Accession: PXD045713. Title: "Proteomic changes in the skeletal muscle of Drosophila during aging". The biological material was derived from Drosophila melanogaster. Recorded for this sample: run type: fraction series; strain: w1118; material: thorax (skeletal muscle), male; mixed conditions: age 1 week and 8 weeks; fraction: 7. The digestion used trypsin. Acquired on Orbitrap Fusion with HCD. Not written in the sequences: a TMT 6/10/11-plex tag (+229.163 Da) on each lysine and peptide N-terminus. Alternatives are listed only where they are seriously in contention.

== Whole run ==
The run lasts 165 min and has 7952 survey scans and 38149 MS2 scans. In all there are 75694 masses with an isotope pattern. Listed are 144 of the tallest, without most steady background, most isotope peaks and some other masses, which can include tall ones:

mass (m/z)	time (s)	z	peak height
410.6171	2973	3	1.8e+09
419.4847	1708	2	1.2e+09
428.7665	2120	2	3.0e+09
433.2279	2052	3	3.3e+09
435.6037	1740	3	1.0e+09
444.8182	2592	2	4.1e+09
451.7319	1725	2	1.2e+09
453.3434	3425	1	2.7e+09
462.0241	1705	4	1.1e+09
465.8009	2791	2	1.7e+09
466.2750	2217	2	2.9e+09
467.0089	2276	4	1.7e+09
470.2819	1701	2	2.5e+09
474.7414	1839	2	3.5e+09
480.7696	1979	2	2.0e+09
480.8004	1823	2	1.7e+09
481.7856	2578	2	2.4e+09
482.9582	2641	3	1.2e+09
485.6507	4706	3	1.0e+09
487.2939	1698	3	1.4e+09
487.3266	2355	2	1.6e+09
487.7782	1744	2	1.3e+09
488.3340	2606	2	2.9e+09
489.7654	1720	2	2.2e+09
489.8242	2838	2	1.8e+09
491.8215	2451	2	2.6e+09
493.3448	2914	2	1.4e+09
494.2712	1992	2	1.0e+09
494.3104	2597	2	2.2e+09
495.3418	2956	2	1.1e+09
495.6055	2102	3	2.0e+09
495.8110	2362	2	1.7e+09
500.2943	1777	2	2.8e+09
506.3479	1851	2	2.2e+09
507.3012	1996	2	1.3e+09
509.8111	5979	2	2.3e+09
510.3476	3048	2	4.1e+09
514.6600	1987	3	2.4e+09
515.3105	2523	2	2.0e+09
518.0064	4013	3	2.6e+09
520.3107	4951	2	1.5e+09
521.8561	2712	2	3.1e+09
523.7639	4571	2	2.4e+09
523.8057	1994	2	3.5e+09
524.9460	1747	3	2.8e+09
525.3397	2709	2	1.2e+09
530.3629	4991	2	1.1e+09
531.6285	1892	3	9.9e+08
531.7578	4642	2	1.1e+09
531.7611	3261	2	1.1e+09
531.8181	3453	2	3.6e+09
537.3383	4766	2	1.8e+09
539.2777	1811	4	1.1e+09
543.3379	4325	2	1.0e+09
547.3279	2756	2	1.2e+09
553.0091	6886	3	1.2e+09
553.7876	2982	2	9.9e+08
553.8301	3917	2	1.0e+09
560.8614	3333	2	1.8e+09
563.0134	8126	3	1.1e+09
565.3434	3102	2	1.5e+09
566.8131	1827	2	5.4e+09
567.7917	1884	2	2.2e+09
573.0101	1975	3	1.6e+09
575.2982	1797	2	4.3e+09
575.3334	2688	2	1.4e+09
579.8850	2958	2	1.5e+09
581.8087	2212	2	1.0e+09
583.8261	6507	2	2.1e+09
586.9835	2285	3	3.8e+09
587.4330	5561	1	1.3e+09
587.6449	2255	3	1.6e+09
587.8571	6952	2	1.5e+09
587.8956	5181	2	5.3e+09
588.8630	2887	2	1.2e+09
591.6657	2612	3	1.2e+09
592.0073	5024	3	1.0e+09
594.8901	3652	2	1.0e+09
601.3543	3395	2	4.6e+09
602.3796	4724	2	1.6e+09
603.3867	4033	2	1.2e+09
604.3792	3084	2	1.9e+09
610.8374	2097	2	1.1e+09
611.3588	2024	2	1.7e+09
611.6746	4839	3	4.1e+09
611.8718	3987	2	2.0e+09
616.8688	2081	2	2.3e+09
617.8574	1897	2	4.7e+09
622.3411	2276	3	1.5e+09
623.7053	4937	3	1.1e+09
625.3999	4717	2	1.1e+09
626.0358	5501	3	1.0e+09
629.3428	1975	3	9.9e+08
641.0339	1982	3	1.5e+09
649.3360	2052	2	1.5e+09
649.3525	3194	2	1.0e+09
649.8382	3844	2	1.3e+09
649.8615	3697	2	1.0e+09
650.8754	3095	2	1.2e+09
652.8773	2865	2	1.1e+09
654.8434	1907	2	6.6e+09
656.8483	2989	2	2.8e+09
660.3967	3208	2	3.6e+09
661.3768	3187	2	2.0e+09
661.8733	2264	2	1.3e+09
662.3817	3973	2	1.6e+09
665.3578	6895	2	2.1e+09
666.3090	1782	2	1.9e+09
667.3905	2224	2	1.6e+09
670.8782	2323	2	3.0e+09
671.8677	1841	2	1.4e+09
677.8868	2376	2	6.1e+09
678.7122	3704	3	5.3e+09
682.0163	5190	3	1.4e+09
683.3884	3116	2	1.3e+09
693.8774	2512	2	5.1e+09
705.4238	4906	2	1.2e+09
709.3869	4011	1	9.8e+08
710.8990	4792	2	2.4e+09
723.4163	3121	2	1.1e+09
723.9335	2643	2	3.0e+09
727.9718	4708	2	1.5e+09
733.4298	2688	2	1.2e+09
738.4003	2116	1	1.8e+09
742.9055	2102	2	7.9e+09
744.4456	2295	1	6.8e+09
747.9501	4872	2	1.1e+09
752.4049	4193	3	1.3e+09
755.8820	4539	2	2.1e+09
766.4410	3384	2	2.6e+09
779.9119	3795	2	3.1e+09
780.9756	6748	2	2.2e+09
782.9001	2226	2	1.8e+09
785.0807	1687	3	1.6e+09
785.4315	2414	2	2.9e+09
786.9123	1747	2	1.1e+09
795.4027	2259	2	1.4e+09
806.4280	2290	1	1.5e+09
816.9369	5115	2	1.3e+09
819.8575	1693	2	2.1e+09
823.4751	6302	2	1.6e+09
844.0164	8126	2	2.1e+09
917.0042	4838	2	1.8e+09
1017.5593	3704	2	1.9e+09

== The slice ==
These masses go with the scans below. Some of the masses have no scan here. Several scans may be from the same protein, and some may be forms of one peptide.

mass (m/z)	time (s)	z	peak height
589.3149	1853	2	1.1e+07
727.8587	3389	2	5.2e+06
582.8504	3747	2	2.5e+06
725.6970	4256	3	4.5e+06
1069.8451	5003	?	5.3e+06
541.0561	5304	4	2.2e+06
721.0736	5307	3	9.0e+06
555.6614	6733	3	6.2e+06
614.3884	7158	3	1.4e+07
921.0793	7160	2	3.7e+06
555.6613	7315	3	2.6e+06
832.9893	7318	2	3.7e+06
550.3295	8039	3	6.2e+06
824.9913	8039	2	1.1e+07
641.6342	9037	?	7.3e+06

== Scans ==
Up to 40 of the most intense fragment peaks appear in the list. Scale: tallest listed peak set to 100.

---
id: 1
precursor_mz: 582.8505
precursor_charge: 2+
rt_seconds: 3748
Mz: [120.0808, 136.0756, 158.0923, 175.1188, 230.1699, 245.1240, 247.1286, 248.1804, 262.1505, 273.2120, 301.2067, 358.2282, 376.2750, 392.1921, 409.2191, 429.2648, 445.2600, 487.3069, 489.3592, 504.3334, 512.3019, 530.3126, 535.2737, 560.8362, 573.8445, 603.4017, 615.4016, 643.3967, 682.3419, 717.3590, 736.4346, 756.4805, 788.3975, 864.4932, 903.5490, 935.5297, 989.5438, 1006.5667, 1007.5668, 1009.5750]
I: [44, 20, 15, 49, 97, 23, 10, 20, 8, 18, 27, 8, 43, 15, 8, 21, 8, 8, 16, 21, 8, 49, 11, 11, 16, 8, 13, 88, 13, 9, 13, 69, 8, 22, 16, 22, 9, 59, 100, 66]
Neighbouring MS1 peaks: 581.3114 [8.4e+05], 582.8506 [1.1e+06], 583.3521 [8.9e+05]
Ion assignments: 175.1188 y1 +R, 262.1505 y2 +S, 409.2191 y3 +F, 736.4346 y6 +TLL, 864.4932 y7 +Q, 301.2067 b1 +A, 429.2648 b2 +Q, 530.3126 b3 +T, 643.3967 b4 +L, 756.4805 b5 +L, 903.5490 b6 +F, 158.0923 y1-NH3, 245.1240 y2-NH3, 392.1921 y3-NH3, 512.3019 b3-H2O, 273.2120 a1, 615.4016 a4, 573.8445 prec-H2O++, 120.0808 imm F, 230.1699 intact tag
Peptide candidates:
- AQTLLFSR - near certain

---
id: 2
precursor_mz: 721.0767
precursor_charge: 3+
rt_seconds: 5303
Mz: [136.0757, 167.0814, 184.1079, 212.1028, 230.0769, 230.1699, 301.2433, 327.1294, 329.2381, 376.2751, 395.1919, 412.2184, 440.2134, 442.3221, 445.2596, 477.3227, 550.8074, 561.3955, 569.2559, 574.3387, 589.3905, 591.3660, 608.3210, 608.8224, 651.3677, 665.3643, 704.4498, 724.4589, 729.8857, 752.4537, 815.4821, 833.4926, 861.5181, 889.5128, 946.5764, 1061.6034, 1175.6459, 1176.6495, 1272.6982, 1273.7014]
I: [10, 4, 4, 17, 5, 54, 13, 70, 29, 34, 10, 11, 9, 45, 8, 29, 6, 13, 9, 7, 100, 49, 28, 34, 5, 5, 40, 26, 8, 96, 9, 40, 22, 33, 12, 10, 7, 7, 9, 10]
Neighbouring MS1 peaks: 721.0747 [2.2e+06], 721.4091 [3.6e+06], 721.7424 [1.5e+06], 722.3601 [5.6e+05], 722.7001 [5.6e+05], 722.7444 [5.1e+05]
Ion assignments: 376.2751 y1 +K, 477.3227 y2 +T, 591.3660 y3 +N, 704.4498 y4 +L, 833.4926 y5 +E, 946.5764 y6 +I, 1061.6034 y7 +D, 1175.6459 y8 +N, 1272.6982 y9 +P, 329.2381 b1 +V, 442.3221 b2 +L, 589.3905 b3 +F, 752.4537 b4 +Y, 889.5128 b5 +H, 445.2596 b5++, 550.8074 b7++ +PN, 608.3210 b8++ +D, 574.3387 y3-NH3, 815.4821 y5-H2O, 301.2433 a1, 561.3955 a3, 724.4589 a4, 861.5181 a5, 184.1079 int(PN-CO), 212.1028 int(PN), 230.0769 int(ND), 327.1294 int(PND), 440.2134 int(PNDI), 569.2559 int(PNDIE), 136.0757 imm Y, 230.1699 intact tag, 608.8224 b8++ isotope, 1176.6495 y8 isotope, 1273.7014 y9 isotope
Peptide candidates:
- VLFYHPNDIELNTK - near certain

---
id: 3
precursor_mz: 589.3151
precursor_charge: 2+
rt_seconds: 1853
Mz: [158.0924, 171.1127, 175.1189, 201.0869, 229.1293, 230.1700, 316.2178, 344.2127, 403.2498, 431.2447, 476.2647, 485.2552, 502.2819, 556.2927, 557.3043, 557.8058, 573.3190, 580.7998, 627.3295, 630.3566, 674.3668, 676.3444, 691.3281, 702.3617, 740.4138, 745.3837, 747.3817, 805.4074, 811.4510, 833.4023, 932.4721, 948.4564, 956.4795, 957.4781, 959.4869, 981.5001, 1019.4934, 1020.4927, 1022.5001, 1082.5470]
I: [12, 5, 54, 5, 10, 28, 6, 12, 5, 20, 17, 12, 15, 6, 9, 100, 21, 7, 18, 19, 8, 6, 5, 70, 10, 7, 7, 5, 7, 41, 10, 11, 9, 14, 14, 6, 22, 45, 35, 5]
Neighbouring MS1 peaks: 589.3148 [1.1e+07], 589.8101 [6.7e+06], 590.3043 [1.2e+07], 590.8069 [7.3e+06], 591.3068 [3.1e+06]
Ion assignments: 175.1189 y1 +R, 476.2647 y4 +MVA, 676.3444 y6 +AE, 747.3817 y7 +A, 344.2127 b1 +N, 431.2447 b2 +S, 502.2819 b3 +A, 573.3190 b4 +A, 702.3617 b5 +E, 833.4023 b6 +M, 932.4721 b7 +V, 158.0924 y1-NH3, 229.1293 y2-NH3, 485.2552 b3-NH3, 556.2927 b4-NH3, 316.2178 a1, 403.2498 a2, 674.3668 a5, 805.4074 a6, 580.7998 prec-NH3++, 171.1127 int(VA), 201.0869 int(AE), 230.1700 intact tag
Peptide candidates:
- NSAAEMVAR - near certain

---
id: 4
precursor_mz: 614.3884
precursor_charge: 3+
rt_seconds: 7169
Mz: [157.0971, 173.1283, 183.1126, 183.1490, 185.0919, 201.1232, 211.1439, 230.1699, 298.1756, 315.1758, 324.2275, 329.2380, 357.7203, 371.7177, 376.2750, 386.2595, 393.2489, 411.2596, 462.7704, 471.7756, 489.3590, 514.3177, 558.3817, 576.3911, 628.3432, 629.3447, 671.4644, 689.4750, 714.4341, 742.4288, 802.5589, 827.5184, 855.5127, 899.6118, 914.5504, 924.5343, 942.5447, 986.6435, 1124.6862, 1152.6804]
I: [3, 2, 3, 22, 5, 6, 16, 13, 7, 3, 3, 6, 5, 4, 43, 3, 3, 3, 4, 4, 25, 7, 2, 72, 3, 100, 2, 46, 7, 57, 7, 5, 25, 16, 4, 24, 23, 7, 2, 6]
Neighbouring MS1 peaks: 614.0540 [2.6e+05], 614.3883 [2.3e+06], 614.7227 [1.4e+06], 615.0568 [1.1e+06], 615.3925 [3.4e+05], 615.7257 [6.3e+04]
Ion assignments: 376.2750 y1 +K, 489.3590 y2 +I, 576.3911 y3 +S, 689.4750 y4 +I, 802.5589 y5 +I, 899.6118 y6 +P, 986.6435 y7 +S, 329.2380 b1 +V, 386.2595 b2 +G, 514.3177 b3 +Q, 629.3447 b4 +D, 742.4288 b5 +I, 855.5127 b6 +I, 942.5447 b7 +S, 1152.6804 b9 +PI, 558.3817 y3-H2O, 671.4644 y4-H2O, 924.5343 b7-H2O, 714.4341 a5, 827.5184 a6, 914.5504 a7, 1124.6862 a9, 157.0971 int(SP-CO), 173.1283 int(IS-CO), 183.1126 int(IS-H2O), 183.1490 int(PI-CO), 185.0919 int(SP), 201.1232 int(IS), 211.1439 int(PI), 298.1756 int(ISP), 324.2275 int(PII), 411.2596 int(IISP), 230.1699 intact tag
Peptide candidates:
- VGQDIISPIISIK - near certain

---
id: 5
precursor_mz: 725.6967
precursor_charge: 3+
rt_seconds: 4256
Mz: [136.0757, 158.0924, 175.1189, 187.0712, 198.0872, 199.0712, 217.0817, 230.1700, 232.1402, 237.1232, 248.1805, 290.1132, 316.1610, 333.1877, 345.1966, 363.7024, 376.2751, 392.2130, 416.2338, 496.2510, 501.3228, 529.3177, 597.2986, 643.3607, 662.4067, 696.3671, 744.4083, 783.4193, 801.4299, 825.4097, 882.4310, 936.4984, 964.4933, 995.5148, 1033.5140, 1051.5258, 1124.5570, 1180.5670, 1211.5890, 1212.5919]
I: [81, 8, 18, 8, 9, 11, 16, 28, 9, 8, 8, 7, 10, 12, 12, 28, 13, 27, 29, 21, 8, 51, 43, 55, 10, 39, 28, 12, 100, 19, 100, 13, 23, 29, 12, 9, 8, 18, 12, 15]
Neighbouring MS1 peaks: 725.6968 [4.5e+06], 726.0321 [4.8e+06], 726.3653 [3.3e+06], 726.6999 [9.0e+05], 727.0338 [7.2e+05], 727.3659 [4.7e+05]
Ion assignments: 175.1189 y1 +R, 232.1402 y2 +G, 333.1877 y3 +T, 496.2510 y4 +Y, 597.2986 y5 +T, 696.3671 y6 +V, 825.4097 y7 +E, 882.4310 y8 +G, 995.5148 y9 +L, 1124.5570 y10 +E, 1211.5890 y11 +S, 345.1966 b1 +D, 416.2338 b2 +A, 529.3177 b3 +L, 643.3607 b4 +N, 744.4083 b5 +T, 801.4299 b6 +G, 964.4933 b7 +Y, 1051.5258 b8 +S, 1180.5670 b9 +E, 158.0924 y1-NH3, 316.1610 y3-NH3, 783.4193 b6-H2O, 1033.5140 b8-H2O, 501.3228 a3, 936.4984 a7, 187.0712 int(GE), 199.0712 int(SE-H2O), 217.0817 int(SE), 136.0757 imm Y, 230.1700 intact tag, 1212.5919 y11 isotope
Peptide candidates:
- DALNTGYSELGEVTYTGR - near certain

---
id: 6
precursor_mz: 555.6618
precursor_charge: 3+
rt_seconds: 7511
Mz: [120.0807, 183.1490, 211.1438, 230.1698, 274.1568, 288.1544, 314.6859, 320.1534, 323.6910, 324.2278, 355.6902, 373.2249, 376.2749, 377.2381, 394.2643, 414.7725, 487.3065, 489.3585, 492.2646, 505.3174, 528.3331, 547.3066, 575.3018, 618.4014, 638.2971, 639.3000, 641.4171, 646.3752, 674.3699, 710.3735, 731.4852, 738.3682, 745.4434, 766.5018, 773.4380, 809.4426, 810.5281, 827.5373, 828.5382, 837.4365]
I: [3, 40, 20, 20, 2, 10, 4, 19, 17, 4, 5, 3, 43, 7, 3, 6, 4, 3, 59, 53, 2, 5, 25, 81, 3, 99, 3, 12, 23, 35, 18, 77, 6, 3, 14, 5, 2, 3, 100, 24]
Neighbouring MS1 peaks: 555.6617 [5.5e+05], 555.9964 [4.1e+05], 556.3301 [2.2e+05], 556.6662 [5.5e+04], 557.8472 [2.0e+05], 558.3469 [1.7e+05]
Ion assignments: 376.2749 y1 +K, 505.3174 y2 +E, 618.4014 y3 +L, 731.4852 y4 +I, 828.5382 y5 +P, 414.7725 y5++, 377.2381 b1 +F, 492.2646 b2 +D, 639.3000 b3 +M(+15.99), 738.3682 b4 +V, 837.4365 b5 +V, 487.3065 y2-H2O, 810.5281 y5-H2O, 575.3018 b3-CH4SO, 674.3699 b4-CH4SO, 773.4380 b5-CH4SO, 710.3735 a4, 809.4426 a5, 183.1490 int(PI-CO), 211.1438 int(PI), 324.2278 int(PIL), 120.0807 imm F, 230.1698 intact tag
Peptide candidates:
- FDM(+15.99)VVPILEK - near certain

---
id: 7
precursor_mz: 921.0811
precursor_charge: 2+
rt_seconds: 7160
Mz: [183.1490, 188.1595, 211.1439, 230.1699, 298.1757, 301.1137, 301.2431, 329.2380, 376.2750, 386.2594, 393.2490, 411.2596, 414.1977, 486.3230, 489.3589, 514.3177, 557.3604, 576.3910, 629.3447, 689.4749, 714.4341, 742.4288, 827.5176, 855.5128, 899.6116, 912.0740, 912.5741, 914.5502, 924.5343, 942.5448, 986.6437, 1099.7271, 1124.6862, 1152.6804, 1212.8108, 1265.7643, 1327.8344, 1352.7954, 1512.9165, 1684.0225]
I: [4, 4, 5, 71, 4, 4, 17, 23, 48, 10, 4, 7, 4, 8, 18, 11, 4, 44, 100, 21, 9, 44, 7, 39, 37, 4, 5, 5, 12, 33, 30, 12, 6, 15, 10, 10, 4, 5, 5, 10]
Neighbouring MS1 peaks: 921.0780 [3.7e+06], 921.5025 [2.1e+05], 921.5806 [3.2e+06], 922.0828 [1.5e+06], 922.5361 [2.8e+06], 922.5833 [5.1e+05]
Same neutral mass as scan 4, in a different charge state and at about the same time. Shared peaks include scan 4's b7, b9, y1, y2, y3, y4, y6 and y7.
Ion assignments: 376.2750 y1 +K, 489.3589 y2 +I, 576.3910 y3 +S, 689.4749 y4 +I, 899.6116 y6 +PI, 986.6437 y7 +S, 1099.7271 y8 +I, 1212.8108 y9 +I, 1327.8344 y10 +D, 1512.9165 y12 +GQ, 329.2380 b1 +V, 386.2594 b2 +G, 514.3177 b3 +Q, 629.3447 b4 +D, 742.4288 b5 +I, 855.5128 b6 +I, 942.5448 b7 +S, 1152.6804 b9 +PI, 1265.7643 b10 +I, 1352.7954 b11 +S, 924.5343 b7-H2O, 301.2431 a1, 486.3230 a3, 714.4341 a5, 827.5176 a6, 914.5502 a7, 1124.6862 a9, 912.0740 prec-H2O++, 183.1490 int(PI-CO), 211.1439 int(PI), 298.1757 int(ISP), 301.1137 int(GQD), 411.2596 int(IISP), 414.1977 int(GQDI), 230.1699 intact tag, 912.5741 prec-H2O++ isotope
Peptide candidates:
- VGQDIISPIISIK - near certain

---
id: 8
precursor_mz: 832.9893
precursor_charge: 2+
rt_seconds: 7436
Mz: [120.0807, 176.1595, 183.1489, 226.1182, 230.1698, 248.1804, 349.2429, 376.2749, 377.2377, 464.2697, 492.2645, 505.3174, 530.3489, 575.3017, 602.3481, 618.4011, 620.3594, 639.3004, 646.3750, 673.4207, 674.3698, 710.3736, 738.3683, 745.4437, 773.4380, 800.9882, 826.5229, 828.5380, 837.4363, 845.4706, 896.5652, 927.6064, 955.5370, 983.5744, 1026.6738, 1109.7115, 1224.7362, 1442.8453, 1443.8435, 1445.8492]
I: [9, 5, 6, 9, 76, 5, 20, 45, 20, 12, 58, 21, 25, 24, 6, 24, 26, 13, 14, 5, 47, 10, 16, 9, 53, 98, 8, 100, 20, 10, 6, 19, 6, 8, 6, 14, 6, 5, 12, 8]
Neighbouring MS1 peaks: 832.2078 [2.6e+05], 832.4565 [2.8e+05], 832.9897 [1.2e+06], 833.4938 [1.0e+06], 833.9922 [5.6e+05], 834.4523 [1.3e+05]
The same neutral mass as scan 6, in a different charge state. The peaks in common include scan 6's b2, b3, b4, b5, y1, y2, y3 and y5.
Ion assignments: 376.2749 y1 +K, 505.3174 y2 +E, 618.4011 y3 +L, 828.5380 y5 +PI, 927.6064 y6 +V, 1026.6738 y7 +V, 377.2377 b1 +F, 492.2645 b2 +D, 639.3004 b3 +M(+15.99), 738.3683 b4 +V, 837.4363 b5 +V, 1109.7115 y8-CH4SO, 1224.7362 y9-CH4SO, 575.3017 b3-CH4SO, 674.3698 b4-CH4SO, 773.4380 b5-CH4SO, 983.5744 b7-CH4SO, 349.2429 a1, 464.2697 a2, 710.3736 a4, 800.9882 prec-CH4SO++, 120.0807 imm F, 230.1698 intact tag
Peptide candidates:
- FDM(+15.99)VVPILEK - near certain

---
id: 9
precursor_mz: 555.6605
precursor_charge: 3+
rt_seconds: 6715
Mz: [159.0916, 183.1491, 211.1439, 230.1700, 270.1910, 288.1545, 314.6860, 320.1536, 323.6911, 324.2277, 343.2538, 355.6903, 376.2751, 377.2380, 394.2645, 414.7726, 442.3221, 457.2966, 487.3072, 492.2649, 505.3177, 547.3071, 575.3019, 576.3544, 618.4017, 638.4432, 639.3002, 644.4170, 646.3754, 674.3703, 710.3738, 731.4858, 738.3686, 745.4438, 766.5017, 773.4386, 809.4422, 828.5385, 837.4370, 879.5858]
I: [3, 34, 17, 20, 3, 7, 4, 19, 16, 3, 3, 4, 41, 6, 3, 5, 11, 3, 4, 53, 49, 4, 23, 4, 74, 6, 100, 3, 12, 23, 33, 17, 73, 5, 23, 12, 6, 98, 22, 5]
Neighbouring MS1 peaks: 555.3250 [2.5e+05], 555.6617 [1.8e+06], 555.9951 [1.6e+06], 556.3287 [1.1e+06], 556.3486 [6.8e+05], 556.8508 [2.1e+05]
Same precursor as scan 6, but 13 min earlier. The peaks in common include that scan's b4, b5, y1, y2, y3, y4, y5 and y5++.
Ion assignments: 376.2751 y1 +K, 505.3177 y2 +E, 618.4017 y3 +L, 731.4858 y4 +I, 828.5385 y5 +P, 414.7726 y5++, 377.2380 b1 +F, 492.2649 b2 +D, 639.3002 b3 +M(+15.99), 738.3686 b4 +V, 837.4370 b5 +V, 487.3072 y2-H2O, 575.3019 b3-CH4SO, 674.3703 b4-CH4SO, 773.4386 b5-CH4SO, 710.3738 a4, 809.4422 a5, 183.1491 int(PI-CO), 211.1439 int(PI), 324.2277 int(PIL), 230.1700 intact tag
Peptide candidates:
- FDM(+15.99)VVPILEK - near certain

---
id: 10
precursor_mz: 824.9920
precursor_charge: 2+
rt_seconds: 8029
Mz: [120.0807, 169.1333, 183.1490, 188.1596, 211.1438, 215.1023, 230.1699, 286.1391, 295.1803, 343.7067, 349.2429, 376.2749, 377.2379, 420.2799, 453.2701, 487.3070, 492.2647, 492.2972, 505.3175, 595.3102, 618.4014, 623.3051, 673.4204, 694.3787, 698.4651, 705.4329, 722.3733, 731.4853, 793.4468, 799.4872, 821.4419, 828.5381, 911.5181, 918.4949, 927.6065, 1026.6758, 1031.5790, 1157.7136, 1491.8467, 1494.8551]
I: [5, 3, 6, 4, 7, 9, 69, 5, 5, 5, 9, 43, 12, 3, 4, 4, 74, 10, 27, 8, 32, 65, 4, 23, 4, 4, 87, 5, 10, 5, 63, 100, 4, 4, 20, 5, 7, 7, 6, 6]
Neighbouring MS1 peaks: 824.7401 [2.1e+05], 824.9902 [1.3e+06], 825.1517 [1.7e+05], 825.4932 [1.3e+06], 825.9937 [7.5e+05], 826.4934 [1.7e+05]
Relative to scan 9, the neutral mass is about 15.99 Da lighter. Shared peaks include scan 9's b1, b2, y1, y2, y3, y4 and y5. Shifted by that mass: that scan's b3 to 623.3051, b4 to 722.3733, b5 to 821.4419.
Ion assignments: 376.2749 y1 +K, 505.3175 y2 +E, 618.4014 y3 +L, 731.4853 y4 +I, 828.5381 y5 +P, 927.6065 y6 +V, 1026.6758 y7 +V, 1157.7136 y8 +M, 377.2379 b1 +F, 492.2647 b2 +D, 623.3051 b3 +M, 722.3733 b4 +V, 821.4419 b5 +V, 918.4949 b6 +P, 1031.5790 b7 +I, 487.3070 y2-H2O, 349.2429 a1, 595.3102 a3, 694.3787 a4, 793.4468 a5, 183.1490 int(PI-CO), 211.1438 int(PI), 453.2701 int(PILE), 120.0807 imm F, 230.1699 intact tag
Peptide candidates:
- FDMVVPILEK - near certain

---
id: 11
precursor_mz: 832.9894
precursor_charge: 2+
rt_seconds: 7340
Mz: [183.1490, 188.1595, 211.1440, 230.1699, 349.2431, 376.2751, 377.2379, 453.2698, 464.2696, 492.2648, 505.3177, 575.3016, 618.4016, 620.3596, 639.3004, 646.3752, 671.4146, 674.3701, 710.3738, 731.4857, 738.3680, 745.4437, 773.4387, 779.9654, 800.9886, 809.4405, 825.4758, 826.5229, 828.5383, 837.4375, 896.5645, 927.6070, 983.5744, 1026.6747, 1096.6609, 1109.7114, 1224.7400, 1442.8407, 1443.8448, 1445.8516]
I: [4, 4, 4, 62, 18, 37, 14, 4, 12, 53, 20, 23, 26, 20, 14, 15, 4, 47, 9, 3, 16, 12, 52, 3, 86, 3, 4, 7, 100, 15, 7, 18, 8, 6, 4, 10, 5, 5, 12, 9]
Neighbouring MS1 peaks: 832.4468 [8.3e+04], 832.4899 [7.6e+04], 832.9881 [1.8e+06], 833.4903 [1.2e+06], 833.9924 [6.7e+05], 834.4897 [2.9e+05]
The same precursor as scan 8, but 2 min earlier. Recurring here: scan 8's b4, b5, y1, y2, y3, y5, y6 and y7.
Ion assignments: 376.2751 y1 +K, 505.3177 y2 +E, 618.4016 y3 +L, 731.4857 y4 +I, 828.5383 y5 +P, 927.6070 y6 +V, 1026.6747 y7 +V, 377.2379 b1 +F, 492.2648 b2 +D, 639.3004 b3 +M(+15.99), 738.3680 b4 +V, 837.4375 b5 +V, 1109.7114 y8-CH4SO, 1224.7400 y9-CH4SO, 575.3016 b3-CH4SO, 674.3701 b4-CH4SO, 773.4387 b5-CH4SO, 983.5744 b7-CH4SO, 1096.6609 b8-CH4SO, 349.2431 a1, 464.2696 a2, 710.3738 a4, 809.4405 a5, 800.9886 prec-CH4SO++, 183.1490 int(PI-CO), 211.1440 int(PI), 453.2698 int(PILE), 230.1699 intact tag
Peptide candidates:
- FDM(+15.99)VVPILEK - near certain

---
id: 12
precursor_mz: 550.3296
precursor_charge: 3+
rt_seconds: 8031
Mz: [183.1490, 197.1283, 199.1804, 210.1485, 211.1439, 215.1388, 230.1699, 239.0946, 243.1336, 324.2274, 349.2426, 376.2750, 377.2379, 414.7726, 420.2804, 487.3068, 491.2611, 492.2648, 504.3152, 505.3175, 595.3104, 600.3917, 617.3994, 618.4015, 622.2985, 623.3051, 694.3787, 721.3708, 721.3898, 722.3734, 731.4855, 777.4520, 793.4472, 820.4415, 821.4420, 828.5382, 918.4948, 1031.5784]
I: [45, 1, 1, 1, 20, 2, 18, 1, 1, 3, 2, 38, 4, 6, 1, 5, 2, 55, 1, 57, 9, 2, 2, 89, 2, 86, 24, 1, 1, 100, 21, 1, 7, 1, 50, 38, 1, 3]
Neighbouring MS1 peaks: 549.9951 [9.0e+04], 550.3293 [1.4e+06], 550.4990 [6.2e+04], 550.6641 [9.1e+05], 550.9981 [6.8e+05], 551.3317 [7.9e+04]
Same neutral mass as scan 10, at another charge and at about the same time. Recurring here: scan 10's b5, b6, b7, y1, y2, y3, y4 and y5.
Ion assignments: 376.2750 y1 +K, 505.3175 y2 +E, 618.4015 y3 +L, 731.4855 y4 +I, 828.5382 y5 +P, 414.7726 y5++, 377.2379 b1 +F, 492.2648 b2 +D, 623.3051 b3 +M, 722.3734 b4 +V, 821.4420 b5 +V, 918.4948 b6 +P, 1031.5784 b7 +I, 487.3068 y2-H2O, 600.3917 y3-H2O, 349.2426 a1, 595.3104 a3, 694.3787 a4, 793.4472 a5, 183.1490 int(PI-CO), 197.1283 int(VP), 211.1439 int(PI), 215.1388 int(LE-CO), 243.1336 int(LE), 324.2274 int(PIL), 230.1699 intact tag
Peptide candidates:
- FDMVVPILEK - near certain

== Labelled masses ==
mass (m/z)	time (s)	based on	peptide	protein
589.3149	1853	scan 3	NSAAEMVAR	Slh
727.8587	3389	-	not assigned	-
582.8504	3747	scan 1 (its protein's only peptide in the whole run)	AQTLLFSR	Irk1 (rests on one peptide)
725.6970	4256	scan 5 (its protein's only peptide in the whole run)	DALNTGYSELGEVTYTGR	LD46221p (Q7K1R6) (rests on one peptide)
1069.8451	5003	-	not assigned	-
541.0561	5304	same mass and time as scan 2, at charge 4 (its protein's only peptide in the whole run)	VLFYHPNDIELNTK	Ccz1 (rests on one peptide)
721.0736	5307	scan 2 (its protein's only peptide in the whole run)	VLFYHPNDIELNTK	Ccz1 (rests on one peptide)
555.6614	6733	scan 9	FDM(+15.99)VVPILEK	Ilk
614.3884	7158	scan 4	VGQDIISPIISIK	Slh
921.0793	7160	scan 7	VGQDIISPIISIK	Slh
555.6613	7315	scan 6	FDM(+15.99)VVPILEK	Ilk
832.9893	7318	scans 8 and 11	FDM(+15.99)VVPILEK	Ilk
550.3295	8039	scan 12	FDMVVPILEK	Ilk
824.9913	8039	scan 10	FDMVVPILEK	Ilk
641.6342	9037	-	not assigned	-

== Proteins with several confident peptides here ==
- Scans 3, 4 and 7: 2 peptides of Protein sly1 homolog (Slh, Q24179). These scans cover residues 40-52 and 204-212 of its 639 residues.